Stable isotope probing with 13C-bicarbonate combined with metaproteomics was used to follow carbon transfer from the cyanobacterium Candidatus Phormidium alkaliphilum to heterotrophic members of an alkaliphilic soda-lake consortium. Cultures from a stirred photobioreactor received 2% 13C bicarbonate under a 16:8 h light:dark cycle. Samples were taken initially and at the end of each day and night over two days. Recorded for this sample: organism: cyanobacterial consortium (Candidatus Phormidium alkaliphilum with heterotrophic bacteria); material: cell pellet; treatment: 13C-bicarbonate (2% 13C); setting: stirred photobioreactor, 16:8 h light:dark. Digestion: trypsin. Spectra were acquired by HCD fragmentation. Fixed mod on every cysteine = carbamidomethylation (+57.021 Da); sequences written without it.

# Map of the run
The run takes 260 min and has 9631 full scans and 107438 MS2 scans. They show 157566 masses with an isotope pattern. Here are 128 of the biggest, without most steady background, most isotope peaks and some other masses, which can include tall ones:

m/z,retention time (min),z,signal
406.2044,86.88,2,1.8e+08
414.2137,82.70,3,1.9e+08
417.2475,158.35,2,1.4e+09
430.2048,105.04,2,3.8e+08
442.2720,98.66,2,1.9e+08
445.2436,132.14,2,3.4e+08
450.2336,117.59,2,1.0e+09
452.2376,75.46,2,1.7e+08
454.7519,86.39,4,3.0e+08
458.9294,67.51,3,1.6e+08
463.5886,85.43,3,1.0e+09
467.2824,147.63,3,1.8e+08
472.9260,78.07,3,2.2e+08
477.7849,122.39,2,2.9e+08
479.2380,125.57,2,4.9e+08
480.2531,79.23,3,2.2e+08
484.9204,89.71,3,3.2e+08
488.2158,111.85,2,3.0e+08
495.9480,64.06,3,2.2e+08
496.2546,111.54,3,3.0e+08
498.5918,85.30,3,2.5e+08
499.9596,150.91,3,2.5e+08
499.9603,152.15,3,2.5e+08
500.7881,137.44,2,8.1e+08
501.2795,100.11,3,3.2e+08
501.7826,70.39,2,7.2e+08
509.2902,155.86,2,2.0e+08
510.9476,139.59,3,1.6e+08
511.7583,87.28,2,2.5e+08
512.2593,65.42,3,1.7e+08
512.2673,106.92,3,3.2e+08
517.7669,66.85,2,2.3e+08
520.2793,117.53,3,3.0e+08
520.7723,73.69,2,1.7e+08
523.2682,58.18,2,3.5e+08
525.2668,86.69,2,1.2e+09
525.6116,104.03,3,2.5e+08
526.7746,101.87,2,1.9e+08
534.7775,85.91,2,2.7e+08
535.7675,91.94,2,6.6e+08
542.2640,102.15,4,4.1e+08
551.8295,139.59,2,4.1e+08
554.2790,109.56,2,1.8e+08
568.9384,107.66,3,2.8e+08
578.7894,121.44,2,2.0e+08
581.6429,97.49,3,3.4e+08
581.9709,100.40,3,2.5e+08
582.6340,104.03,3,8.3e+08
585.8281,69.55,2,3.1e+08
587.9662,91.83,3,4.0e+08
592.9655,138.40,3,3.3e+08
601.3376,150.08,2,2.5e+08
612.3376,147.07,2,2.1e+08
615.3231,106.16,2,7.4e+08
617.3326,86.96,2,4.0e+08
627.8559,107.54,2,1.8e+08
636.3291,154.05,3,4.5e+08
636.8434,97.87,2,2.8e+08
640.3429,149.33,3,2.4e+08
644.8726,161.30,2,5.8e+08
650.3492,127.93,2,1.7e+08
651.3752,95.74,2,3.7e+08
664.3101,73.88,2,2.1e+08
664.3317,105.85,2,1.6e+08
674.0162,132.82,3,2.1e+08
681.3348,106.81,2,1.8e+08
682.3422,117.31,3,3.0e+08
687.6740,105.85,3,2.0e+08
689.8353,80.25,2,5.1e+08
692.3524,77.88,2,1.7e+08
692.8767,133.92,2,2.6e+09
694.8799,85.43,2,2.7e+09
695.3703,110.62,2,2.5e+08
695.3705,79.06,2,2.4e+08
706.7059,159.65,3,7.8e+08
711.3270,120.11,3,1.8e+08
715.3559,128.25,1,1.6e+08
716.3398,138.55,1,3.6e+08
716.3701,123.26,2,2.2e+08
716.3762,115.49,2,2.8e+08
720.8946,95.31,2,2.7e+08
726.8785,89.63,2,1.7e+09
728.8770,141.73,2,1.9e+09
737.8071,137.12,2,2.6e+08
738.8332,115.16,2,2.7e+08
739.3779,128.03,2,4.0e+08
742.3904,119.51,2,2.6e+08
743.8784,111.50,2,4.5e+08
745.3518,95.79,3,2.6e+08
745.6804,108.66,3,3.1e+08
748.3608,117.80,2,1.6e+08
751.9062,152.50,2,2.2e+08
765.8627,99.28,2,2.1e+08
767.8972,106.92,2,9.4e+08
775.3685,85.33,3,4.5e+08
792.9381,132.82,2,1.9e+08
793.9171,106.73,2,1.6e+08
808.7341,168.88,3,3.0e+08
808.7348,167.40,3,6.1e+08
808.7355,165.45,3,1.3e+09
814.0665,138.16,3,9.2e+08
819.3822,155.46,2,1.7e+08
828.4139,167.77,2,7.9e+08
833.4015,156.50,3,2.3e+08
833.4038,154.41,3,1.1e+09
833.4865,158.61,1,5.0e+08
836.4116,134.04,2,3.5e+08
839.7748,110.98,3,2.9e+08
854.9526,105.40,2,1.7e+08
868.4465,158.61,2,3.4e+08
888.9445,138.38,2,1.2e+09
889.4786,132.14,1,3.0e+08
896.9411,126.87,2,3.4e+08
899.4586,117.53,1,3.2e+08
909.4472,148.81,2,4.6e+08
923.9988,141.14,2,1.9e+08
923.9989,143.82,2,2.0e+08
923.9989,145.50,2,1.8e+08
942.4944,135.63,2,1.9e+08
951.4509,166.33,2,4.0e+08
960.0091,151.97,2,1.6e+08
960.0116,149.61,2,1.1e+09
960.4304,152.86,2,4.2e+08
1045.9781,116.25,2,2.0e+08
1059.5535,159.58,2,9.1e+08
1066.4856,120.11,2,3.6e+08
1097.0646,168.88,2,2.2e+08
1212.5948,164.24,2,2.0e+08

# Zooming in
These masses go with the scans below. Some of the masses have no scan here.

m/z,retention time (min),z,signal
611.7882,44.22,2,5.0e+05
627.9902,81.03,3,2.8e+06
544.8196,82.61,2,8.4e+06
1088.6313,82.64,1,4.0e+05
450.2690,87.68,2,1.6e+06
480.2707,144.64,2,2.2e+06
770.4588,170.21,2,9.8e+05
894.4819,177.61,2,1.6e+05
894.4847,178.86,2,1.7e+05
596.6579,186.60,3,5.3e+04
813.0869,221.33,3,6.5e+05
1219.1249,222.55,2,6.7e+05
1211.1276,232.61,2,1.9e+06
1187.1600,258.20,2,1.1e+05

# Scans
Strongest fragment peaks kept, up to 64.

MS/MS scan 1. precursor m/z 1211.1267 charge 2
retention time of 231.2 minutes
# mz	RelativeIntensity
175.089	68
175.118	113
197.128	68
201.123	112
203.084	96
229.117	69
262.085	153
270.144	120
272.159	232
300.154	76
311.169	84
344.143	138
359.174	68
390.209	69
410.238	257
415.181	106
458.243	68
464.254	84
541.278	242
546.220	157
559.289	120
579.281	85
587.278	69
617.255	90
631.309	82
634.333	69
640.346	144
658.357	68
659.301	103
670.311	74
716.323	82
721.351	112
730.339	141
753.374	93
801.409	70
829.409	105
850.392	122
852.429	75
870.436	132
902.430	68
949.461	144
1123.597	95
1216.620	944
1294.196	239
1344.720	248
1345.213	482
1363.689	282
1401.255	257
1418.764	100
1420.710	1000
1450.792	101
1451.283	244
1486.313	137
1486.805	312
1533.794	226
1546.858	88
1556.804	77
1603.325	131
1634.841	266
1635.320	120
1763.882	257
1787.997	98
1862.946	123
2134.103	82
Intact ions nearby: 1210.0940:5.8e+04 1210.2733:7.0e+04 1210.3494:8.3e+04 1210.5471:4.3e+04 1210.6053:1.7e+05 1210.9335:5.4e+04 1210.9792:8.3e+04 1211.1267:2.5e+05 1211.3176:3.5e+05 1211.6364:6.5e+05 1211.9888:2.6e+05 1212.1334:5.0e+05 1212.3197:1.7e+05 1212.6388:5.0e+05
Peak annotations: 1420.710: y14, 1216.620: y12, 1363.689: y13, 1634.841: y16, 1763.882: y17, 410.238: b5-H2O, 541.278: b6-H2O, 272.159: b3, 1533.794: y15, 640.346: b7-H2O, 949.461: y9, 870.436: b9-H2O, 1862.946: y18, 850.392: y8, 559.289: b6, 721.351: y7, 201.123: b2, 579.281: y5, 464.254: y4, 300.154: int. VEA, 229.117: int. VE, 658.357: b7, 359.174: int. AVGM
Assignment: SIAVGMVETLGFPAVVEAADSMVK
Estimated confidence: confident

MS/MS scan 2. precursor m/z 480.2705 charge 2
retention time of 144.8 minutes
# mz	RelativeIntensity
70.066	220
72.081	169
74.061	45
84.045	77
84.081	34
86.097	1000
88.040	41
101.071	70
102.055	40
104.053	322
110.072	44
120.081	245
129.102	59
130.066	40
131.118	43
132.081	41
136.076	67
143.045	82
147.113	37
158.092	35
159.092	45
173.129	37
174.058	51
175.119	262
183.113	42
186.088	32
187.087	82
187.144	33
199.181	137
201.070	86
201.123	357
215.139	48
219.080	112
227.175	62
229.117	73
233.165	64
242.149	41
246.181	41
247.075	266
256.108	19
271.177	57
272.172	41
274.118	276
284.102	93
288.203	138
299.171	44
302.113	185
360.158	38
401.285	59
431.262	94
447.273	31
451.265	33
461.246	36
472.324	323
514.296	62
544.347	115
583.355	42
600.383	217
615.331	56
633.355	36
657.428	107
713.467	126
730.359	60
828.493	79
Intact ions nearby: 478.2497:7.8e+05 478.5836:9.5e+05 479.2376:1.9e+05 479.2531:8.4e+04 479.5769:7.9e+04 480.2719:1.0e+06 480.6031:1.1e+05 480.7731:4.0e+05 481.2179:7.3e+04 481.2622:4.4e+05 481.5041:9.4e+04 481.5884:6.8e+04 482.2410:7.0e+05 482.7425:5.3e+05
Peak annotations: 86.097: L/I immonium, 201.123: int. DL-CO, 472.324: y4, 104.053: M immonium, 247.075: b2, 175.119: y1, 600.383: y5, 288.203: y2, 199.181: int. LI-CO, 713.467: y6, 219.080: a2, 828.493: y7, 84.045: Q-NH3 immonium, 229.117: int. DL, 101.071: Q immonium, 227.175: int. LI, 401.285: y3, 271.177: y2-NH3, 583.355: y5-NH3, 242.149: int. LQ, 88.040: D immonium, 360.158: b3, 158.092: y1-NH3
Assignment: MDLQALIR
Estimated confidence: confident

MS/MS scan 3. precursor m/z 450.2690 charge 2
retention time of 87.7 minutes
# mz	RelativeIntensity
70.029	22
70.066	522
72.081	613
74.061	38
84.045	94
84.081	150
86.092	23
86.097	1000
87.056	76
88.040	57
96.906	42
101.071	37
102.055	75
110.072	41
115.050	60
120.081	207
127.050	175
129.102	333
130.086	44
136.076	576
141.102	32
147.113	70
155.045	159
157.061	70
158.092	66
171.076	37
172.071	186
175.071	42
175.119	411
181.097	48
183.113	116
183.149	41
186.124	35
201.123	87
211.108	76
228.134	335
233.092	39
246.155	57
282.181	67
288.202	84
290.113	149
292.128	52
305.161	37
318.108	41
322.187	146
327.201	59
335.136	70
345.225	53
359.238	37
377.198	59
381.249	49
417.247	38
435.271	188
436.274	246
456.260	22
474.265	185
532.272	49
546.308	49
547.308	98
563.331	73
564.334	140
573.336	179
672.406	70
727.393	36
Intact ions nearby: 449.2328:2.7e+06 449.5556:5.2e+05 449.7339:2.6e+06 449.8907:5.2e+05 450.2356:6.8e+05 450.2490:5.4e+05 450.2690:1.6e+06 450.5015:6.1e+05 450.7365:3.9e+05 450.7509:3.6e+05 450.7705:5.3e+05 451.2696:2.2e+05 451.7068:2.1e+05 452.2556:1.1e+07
Peak annotations: 86.097: L/I immonium, 72.081: V immonium, 175.119: y1, 228.134: b2, 474.265: y4, 573.336: y5, 84.045: E-H2O immonium, 87.056: N immonium, 211.108: b2-NH3, 102.055: E immonium, 672.406: y6, 158.092: y1-NH3, 327.201: b3, 246.155: y2, 345.225: y3, 456.260: y4-H2O
Assignment: INVVEVAR
Estimated confidence: confident

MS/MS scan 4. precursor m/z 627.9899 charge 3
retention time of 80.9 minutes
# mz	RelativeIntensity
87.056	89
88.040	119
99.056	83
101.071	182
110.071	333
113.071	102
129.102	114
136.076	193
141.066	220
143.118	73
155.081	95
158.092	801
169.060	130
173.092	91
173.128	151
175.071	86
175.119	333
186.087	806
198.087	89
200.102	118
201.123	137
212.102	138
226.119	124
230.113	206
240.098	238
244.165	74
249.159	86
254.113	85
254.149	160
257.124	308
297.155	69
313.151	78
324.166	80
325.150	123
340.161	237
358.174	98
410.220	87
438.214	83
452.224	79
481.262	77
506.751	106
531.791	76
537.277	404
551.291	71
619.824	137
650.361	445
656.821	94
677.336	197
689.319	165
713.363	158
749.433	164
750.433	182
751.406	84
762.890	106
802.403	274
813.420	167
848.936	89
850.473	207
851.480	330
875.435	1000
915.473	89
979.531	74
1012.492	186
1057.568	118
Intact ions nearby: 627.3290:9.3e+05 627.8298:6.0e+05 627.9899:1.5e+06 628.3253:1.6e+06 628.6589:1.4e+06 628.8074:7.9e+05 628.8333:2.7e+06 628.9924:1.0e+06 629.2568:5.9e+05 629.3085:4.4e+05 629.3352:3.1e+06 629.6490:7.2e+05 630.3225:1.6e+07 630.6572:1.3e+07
Peak annotations: 875.435: y8, 186.087: b2, 158.092: a2, 110.071: H immonium, 175.119: y1, 257.124: b3, 240.098: b3-NH3, 340.161: b4-H2O, 677.336: y6, 136.076: Y immonium, 1012.492: y9, 101.071: Q immonium, 813.420: y15^2, 713.363: y13^2, 173.128: int. TV-CO, 201.123: int. TV, 169.060: b2-NH3, 226.119: int. PQ, 200.102: int. AQ, 506.751: y9^2, 762.890: y14^2, 358.174: b4, 155.081: int. AT-H2O, 656.821: y12^2, 173.092: int. AT, 87.056: a1, 848.936: y16^2, 452.224: y4
Assignment: NAATVLTAQHPTPQGYGR
Estimated confidence: confident

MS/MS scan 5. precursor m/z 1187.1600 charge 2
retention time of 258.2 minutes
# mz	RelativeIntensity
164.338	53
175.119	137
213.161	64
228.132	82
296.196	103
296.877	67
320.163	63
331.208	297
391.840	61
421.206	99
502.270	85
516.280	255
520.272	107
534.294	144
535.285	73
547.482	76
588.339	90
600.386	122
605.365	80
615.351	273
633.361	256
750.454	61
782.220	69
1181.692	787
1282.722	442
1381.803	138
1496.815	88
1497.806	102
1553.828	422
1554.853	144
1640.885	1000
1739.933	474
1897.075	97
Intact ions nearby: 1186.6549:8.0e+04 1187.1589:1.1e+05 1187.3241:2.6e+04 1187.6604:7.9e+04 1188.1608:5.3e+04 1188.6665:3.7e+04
Peak annotations: no assignments
Assignment: unidentified

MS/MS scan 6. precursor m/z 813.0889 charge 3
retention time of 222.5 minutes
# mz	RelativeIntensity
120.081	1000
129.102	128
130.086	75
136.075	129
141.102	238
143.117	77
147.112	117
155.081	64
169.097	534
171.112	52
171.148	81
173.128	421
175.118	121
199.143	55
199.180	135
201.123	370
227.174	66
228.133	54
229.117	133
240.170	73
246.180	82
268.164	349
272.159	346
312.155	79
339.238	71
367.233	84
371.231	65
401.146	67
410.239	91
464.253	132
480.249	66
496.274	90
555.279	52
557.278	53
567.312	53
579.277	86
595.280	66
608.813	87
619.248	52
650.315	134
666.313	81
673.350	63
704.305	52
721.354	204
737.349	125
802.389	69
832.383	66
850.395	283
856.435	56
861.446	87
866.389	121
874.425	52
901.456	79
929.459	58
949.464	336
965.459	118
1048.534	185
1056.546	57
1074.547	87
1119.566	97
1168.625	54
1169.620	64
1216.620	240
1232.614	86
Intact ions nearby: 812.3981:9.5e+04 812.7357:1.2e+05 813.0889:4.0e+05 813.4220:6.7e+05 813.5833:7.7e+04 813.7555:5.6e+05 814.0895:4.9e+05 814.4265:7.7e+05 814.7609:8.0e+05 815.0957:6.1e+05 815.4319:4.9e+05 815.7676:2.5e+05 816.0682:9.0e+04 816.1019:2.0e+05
Compared with scan 1, this peptide measures about 16.01 Da heavier. Recurring here: that scan's b2, b3, y4, y5, y7, y8, y9 and y12.
Peak annotations: 120.081: F immonium, 169.097: int. PA, 173.128: a2, 201.123: b2, 268.164: int. PAV, 272.159: b3, 949.464: y9, 850.395: y8, 1216.620: y12, 141.102: int. PA-CO, 721.354: y7, 1048.534: y10, 650.315: y6, 229.117: int. VE, 464.253: y4, 129.102: y1-H2O, 147.112: y1, 1119.566: y11, 410.239: b5-H2O, 496.274: int. PAVVE, 1074.547: b11, 608.813: y12^2, 579.277: y5, 367.233: int. PAVV, 246.180: y2, 171.148: int. VV-CO, 143.117: int. AV-CO, 130.086: y1-NH3, 832.383: y8-H2O, 371.231: b4, 1056.546: b11-H2O, 199.143: int. VV, 228.133: int. AVG, 567.312: int. PAVVEA, 557.278: b6-H2O, 171.112: int. AV
Assignment: SIAVGM[Oxidation]VETLGFPAVVEAADSMVK
Estimated confidence: fairly confident

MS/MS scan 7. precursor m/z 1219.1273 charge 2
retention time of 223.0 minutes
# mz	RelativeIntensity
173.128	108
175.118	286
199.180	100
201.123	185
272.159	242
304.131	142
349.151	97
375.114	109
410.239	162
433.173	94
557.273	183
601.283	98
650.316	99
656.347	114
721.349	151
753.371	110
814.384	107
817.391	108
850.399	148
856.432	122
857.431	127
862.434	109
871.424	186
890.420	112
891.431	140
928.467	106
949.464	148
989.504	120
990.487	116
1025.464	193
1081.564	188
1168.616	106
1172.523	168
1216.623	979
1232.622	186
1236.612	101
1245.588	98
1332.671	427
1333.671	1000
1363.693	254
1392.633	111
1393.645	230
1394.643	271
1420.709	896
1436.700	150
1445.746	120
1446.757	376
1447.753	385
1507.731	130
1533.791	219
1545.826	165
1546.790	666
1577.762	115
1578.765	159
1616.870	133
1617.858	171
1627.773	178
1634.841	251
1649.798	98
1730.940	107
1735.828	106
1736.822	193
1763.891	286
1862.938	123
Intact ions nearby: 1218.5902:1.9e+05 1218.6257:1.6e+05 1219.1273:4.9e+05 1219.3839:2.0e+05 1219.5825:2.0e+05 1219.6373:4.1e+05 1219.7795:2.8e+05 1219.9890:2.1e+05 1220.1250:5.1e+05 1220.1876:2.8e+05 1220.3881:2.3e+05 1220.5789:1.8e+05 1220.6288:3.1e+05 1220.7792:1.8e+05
Same neutral mass as scan 6, in a different charge state and at about the same time. The peaks in common include scan 6's b2, b3, y6, y7, y8, y9 and y12.
Peak annotations: 1216.623: y12, 1420.709: y14, 1763.891: y17, 1363.693: y13, 1634.841: y16, 272.159: b3, 1533.791: y15, 201.123: b2, 557.273: b6-H2O, 410.239: b5-H2O, 721.349: y7, 949.464: y9, 850.399: y8, 304.131: int. VGM[Oxidation], 1862.938: y18, 656.347: b7-H2O, 173.128: a2, 650.316: y6, 433.173: int. GM[Oxidation]VE
Assignment: SIAVGM[Oxidation]VETLGFPAVVEAADSMVK
Estimated confidence: confident

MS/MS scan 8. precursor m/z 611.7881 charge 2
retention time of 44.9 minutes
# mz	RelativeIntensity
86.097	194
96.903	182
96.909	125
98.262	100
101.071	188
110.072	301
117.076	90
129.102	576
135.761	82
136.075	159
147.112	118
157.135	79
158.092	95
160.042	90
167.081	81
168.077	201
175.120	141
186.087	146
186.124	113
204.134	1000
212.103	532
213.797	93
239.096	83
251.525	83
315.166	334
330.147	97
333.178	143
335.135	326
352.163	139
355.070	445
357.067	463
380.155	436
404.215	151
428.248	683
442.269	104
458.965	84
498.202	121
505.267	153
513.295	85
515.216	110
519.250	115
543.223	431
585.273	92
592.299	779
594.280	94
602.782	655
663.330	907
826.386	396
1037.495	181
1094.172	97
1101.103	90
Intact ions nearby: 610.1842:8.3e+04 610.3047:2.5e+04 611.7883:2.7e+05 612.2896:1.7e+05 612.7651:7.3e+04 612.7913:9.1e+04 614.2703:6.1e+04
Peak annotations: 204.134: y2, 663.330: y7, 592.299: y6, 602.782: parent-H2O^2, 129.102: y1-H2O, 212.103: int. PN, 380.155: b4-NH3, 543.223: b5-NH3, 826.386: y8, 315.166: y3-H2O, 168.077: b2-H2O, 101.071: a1, 1037.495: y10, 136.075: Y immonium, 505.267: y5, 404.215: y4, 186.087: b2, 333.178: y3, 147.112: y1, 519.250: y10^2, 186.124: y2-H2O, 158.092: a2
Assignment: QGPNYASTAEGK
Estimated confidence: confident

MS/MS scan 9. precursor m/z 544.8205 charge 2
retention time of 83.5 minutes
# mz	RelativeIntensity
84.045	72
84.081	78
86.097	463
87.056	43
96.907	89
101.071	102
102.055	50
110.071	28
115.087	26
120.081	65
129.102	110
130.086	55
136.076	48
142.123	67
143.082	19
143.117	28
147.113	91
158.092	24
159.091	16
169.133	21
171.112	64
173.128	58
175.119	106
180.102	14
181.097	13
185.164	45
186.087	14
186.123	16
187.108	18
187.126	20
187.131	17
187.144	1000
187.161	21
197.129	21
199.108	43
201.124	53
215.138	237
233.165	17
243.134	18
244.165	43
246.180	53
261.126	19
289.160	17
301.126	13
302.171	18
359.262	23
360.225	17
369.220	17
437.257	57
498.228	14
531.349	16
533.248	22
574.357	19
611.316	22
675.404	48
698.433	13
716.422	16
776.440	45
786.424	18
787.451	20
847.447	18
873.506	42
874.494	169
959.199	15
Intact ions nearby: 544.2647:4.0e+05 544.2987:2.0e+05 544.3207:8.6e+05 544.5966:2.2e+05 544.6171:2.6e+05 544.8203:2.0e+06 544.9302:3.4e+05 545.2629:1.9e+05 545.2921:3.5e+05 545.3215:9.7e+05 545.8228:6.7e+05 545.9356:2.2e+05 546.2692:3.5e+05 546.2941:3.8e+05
Peak annotations: 187.144: a2, 86.097: L/I immonium, 215.138: b2, 874.494: y9, 129.102: y1-H2O, 147.113: y1, 84.081: K-NH3 immonium, 173.128: int. IS-CO, 130.086: y1-NH3, 246.180: y2, 201.124: int. IS, 87.056: N immonium, 115.087: int. AA-CO, 158.092: int. AN-CO, 359.262: y3, 611.316: b7-H2O, 197.129: b2-H2O, 143.082: int. AA, 302.171: b3, 531.349: y5, 716.422: y7, 186.087: int. AN
Assignment: TISANAATIVK
Estimated confidence: confident

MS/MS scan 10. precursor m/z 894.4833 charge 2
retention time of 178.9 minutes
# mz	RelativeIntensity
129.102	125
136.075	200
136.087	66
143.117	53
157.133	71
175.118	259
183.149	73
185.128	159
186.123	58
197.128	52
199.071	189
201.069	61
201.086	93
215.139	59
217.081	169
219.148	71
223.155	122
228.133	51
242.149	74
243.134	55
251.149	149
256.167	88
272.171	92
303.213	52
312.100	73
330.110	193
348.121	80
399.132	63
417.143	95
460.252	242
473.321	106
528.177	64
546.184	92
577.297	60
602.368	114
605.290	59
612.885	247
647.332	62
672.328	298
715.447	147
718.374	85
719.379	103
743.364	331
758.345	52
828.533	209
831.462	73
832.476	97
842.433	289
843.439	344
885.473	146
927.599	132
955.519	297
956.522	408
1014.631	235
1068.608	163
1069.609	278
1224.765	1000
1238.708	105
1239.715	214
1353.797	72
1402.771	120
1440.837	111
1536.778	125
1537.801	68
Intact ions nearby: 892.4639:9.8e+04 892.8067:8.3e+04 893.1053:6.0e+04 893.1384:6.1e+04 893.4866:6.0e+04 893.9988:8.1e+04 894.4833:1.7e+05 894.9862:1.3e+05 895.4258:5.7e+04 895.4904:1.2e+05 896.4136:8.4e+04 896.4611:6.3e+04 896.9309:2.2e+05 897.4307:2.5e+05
Peak annotations: 1224.765: y11, 175.118: y1, 612.885: y11^2, 1014.631: y9, 828.533: y7, 330.110: b3-H2O, 199.071: b2-H2O, 217.081: b2, 715.447: y6, 885.473: parent-H2O^2, 927.599: y8, 602.368: y5, 1440.837: y13, 473.321: y4, 417.143: b4-H2O, 546.184: b5-H2O, 348.121: b3, 1353.797: y12, 303.213: y2
Assignment: ESMSEPLSVIIEAVKR
Estimated confidence: confident

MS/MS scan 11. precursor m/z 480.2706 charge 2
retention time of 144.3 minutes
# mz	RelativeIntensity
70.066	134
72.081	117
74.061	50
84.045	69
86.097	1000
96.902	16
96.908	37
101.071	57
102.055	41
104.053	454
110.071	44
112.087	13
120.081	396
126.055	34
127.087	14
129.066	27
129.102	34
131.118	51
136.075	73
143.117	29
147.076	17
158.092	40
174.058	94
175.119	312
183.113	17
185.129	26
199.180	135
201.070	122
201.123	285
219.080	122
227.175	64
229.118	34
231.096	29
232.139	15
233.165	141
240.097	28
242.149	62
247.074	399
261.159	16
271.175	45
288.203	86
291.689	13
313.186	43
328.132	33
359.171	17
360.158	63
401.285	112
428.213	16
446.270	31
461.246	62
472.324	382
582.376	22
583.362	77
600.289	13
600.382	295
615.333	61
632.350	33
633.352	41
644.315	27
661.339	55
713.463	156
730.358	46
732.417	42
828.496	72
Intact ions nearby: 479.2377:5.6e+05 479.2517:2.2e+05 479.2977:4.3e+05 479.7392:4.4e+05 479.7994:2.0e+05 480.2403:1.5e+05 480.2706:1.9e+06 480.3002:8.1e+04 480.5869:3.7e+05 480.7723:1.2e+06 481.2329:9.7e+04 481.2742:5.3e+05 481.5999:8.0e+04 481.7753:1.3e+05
Same precursor as scan 2. The peaks in common include that scan's b3, y1, y2, y3, y4, y5, y6 and y7.
Peak annotations: 86.097: L/I immonium, 104.053: M immonium, 247.074: b2, 472.324: y4, 175.119: y1, 600.382: y5, 201.123: int. DL-CO, 713.463: y6, 199.180: int. LI-CO, 219.080: a2, 401.285: y3, 288.203: y2, 828.496: y7, 84.045: Q-NH3 immonium, 227.175: int. LI, 360.158: b3, 242.149: int. LQ, 101.071: Q immonium, 271.175: y2-NH3, 313.186: int. LQA, 158.092: y1-NH3, 229.118: int. DL, 185.129: int. AL, 428.213: int. DLQA, 112.087: R-NH3 immonium
Assignment: MDLQALIR
Estimated confidence: confident

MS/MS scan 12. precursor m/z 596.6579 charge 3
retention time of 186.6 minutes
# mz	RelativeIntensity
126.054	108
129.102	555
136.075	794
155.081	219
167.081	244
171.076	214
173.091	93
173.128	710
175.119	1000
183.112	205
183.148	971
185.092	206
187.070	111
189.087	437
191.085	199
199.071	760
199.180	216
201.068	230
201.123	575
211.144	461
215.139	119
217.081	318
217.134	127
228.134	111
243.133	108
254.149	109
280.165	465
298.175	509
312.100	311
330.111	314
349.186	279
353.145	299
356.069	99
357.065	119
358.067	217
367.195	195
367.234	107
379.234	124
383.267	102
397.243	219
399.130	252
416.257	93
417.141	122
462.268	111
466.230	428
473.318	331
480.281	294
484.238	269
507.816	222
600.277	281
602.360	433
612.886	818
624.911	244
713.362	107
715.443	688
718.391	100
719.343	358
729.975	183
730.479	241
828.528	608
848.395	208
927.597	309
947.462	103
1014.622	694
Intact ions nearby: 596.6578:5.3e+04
The same neutral mass as scan 10, at another charge, but 8 min later. The peaks in common include scan 10's y1, y4, y5, y6, y7, y8, y9 and y11^2.
Peak annotations: 175.119: y1, 612.886: y11^2, 199.071: b2-H2O, 1014.622: y9, 715.443: y6, 828.528: y7, 298.175: int. PLS, 280.165: int. PLS-H2O, 189.087: a2, 602.360: y5, 473.318: y4, 217.081: b2, 330.111: b3-H2O, 927.597: y8, 507.816: y9^2, 397.243: int. PLSV, 417.141: b4-H2O
Assignment: ESMSEPLSVIIEAVKR
Estimated confidence: confident

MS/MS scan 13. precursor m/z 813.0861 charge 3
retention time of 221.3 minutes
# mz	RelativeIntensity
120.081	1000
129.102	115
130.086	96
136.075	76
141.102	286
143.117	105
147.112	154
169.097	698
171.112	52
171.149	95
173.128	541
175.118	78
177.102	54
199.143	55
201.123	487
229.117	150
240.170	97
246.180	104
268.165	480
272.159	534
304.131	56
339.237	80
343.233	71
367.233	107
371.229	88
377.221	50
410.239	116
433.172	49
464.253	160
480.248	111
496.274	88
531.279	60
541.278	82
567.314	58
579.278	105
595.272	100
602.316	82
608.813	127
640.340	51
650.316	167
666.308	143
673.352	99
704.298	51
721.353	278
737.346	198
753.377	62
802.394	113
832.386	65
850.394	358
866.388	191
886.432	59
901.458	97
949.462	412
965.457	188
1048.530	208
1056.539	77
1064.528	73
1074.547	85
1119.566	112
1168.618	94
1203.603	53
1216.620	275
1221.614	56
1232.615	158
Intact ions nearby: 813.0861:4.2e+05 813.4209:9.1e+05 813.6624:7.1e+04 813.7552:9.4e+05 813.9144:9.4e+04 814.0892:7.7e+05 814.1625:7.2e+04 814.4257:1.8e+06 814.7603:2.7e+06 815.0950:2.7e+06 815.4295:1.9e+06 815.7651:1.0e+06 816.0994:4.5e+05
Same neutral mass as scan 7, in a different charge state, but 2 min earlier. Shared peaks include scan 7's b2, b3, y6, y7, y8, y9 and y12.
Peak annotations: 120.081: F immonium, 169.097: int. PA, 173.128: a2, 272.159: b3, 201.123: b2, 268.165: int. PAV, 949.462: y9, 850.394: y8, 141.102: int. PA-CO, 721.353: y7, 1216.620: y12, 1048.530: y10, 650.316: y6, 464.253: y4, 147.112: y1, 229.117: int. VE, 608.813: y12^2, 410.239: b5-H2O, 129.102: y1-H2O, 1119.566: y11, 367.233: int. PAVV, 579.278: y5, 143.117: int. AV-CO, 246.180: y2, 130.086: y1-NH3, 171.149: int. VV-CO, 496.274: int. PAVVE, 371.229: b4, 1074.547: b11, 1056.539: b11-H2O, 343.233: a4, 832.386: y8-H2O, 886.432: b9-H2O, 567.314: int. PAVVEA, 304.131: int. VGM[Oxidation], 1221.614: b12, 199.143: int. VV, 1203.603: b12-H2O, 171.112: int. AV, 377.221: y3, 433.172: int. GM[Oxidation]VE
Assignment: SIAVGM[Oxidation]VETLGFPAVVEAADSMVK
Estimated confidence: confident

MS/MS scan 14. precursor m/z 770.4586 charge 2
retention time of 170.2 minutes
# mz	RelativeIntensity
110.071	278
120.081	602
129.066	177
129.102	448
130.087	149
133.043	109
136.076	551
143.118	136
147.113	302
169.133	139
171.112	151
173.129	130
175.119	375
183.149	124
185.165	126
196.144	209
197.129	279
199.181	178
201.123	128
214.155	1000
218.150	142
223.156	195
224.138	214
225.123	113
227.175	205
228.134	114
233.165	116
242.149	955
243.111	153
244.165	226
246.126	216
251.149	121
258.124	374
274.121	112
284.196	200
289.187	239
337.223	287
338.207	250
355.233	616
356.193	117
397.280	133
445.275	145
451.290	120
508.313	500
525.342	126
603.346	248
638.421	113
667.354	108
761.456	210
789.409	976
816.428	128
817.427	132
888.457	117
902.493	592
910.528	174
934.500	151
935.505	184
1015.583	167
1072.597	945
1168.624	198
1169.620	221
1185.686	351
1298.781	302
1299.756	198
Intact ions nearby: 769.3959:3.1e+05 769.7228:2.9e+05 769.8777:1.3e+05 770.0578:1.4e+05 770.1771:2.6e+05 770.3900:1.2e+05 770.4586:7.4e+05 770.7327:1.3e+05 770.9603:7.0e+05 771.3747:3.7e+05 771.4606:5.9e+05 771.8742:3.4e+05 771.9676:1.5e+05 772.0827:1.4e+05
Peak annotations: 214.155: a2, 789.409: y9, 242.149: b2, 1072.597: y12, 355.233: b3, 902.493: y10, 508.313: b5-NH3, 129.102: y1-H2O, 1185.686: y13, 147.113: y1, 337.223: b3-H2O, 338.207: b3-NH3, 603.346: y7, 289.187: y3, 224.138: b2-H2O, 761.456: parent-H2O^2, 227.175: int. IL, 284.196: int. LLG, 199.181: int. IL-CO, 1015.583: y11, 171.112: int. LG, 130.087: y1-NH3, 445.275: y5, 218.150: y2, 143.118: int. LG-CO, 397.280: int. ILLG, 201.123: y2-NH3, 525.342: b5, 451.290: b4-NH3, 228.134: int. GVA, 225.123: b2-NH3, 638.421: b6
Assignment: QILLGLIGEGTGVAAK
Estimated confidence: confident

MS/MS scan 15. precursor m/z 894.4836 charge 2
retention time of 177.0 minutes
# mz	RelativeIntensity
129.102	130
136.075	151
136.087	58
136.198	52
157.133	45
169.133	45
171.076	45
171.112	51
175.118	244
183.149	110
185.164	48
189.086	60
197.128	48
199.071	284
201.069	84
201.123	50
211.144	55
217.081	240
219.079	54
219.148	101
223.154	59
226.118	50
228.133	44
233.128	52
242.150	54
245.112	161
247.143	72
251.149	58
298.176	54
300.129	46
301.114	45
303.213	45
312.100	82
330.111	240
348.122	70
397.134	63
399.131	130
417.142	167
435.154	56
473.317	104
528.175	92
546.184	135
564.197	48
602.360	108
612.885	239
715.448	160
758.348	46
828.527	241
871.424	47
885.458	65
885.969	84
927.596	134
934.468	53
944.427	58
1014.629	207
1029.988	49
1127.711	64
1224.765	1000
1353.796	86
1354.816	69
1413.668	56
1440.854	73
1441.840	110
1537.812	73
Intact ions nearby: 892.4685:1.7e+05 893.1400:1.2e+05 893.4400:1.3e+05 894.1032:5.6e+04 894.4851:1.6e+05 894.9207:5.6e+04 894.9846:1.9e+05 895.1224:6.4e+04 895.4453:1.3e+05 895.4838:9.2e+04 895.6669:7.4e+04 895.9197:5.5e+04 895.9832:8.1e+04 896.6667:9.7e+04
Same precursor as scan 10, but 2 min earlier. Shared peaks include scan 10's y5, y6, y7, y8, y9, y11, y11^2 and y12.
Peak annotations: 1224.765: y11, 199.071: b2-H2O, 175.118: y1, 828.527: y7, 217.081: b2, 330.111: b3-H2O, 612.885: y11^2, 1014.629: y9, 417.142: b4-H2O, 715.448: y6, 546.184: b5-H2O, 927.596: y8, 183.149: int. PL-CO, 602.360: y5, 473.317: y4, 1353.796: y12, 201.069: int. SM-H2O, 885.969: parent-NH3^2, 348.122: b3, 1127.711: y10, 189.086: a2, 435.154: b4, 211.144: int. PL, 219.079: int. SM, 298.176: int. PLS, 171.112: int. AV, 201.123: int. LS, 564.197: b5, 303.213: y2
Assignment: ESMSEPLSVIIEAVKR
Estimated confidence: confident

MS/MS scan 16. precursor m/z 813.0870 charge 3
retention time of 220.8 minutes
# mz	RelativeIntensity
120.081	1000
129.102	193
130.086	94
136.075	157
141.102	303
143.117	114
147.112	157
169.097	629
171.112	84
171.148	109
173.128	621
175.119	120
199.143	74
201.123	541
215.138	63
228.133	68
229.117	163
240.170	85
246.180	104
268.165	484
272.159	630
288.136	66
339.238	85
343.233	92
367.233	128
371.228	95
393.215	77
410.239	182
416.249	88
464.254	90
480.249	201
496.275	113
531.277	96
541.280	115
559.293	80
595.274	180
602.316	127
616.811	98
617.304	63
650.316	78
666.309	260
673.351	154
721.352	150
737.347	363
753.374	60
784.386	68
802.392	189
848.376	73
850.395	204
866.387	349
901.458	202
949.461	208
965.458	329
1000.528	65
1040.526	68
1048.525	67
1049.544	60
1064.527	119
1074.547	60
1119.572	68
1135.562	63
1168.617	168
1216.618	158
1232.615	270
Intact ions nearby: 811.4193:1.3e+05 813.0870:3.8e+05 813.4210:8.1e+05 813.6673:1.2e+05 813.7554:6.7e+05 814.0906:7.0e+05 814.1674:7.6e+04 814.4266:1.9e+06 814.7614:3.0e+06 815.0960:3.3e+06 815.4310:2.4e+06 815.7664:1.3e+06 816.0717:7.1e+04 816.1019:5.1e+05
Same precursor as scan 13. A modification may sit on another residue here, which would move the fragments between the two sites. Recurring here: scan 13's b2, b3, b4, y1 and y2.
Peak annotations: 120.081: F immonium, 272.159: b3, 169.097: int. PA, 173.128: a2, 201.123: b2, 268.165: int. PAV, 737.347: y7, 866.387: y8, 965.458: y9, 141.102: int. PA-CO, 1232.615: y12, 666.309: y6, 901.458: y9-CH4SO, 480.249: y4, 129.102: y1-H2O, 802.392: y8-CH4SO, 410.239: b5-H2O, 595.274: y5, 1168.617: y12-CH4SO, 229.117: int. VE, 147.112: y1, 673.351: y7-CH4SO, 367.233: int. PAVV, 602.316: y6-CH4SO, 1064.527: y10, 541.280: b6-H2O, 143.117: int. AV-CO, 496.275: int. PAVVE, 171.148: int. VV-CO, 246.180: y2, 616.811: y12^2, 531.277: y5-CH4SO, 371.228: b4, 130.086: y1-NH3, 343.233: a4, 416.249: y4-CH4SO, 171.112: int. AV, 559.293: b6, 393.215: y3, 199.143: int. VV, 848.376: y8-H2O, 228.133: int. AVG, 288.136: int. VGM, 1000.528: y10-CH4SO, 215.138: int. TL, 1135.562: y11
Assignment: SIAVGMVETLGFPAVVEAADSM[Oxidation]VK
Estimated confidence: confident

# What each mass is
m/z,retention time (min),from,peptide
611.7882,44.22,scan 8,QGPNYASTAEGK
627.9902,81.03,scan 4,NAATVLTAQHPTPQGYGR
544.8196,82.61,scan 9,TISANAATIVK
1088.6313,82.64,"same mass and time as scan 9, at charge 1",TISANAATIVK
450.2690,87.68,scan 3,INVVEVAR
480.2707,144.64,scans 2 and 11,MDLQALIR
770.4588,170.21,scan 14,QILLGLIGEGTGVAAK
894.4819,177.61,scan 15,ESMSEPLSVIIEAVKR
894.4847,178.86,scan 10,ESMSEPLSVIIEAVKR
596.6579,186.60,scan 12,ESMSEPLSVIIEAVKR
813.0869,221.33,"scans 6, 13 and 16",SIAVGMVETLGFPAVVEAADSM[Oxidation]VK
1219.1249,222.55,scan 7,SIAVGM[Oxidation]VETLGFPAVVEAADSMVK
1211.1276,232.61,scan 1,SIAVGMVETLGFPAVVEAADSMVK
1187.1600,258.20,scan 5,unlabelled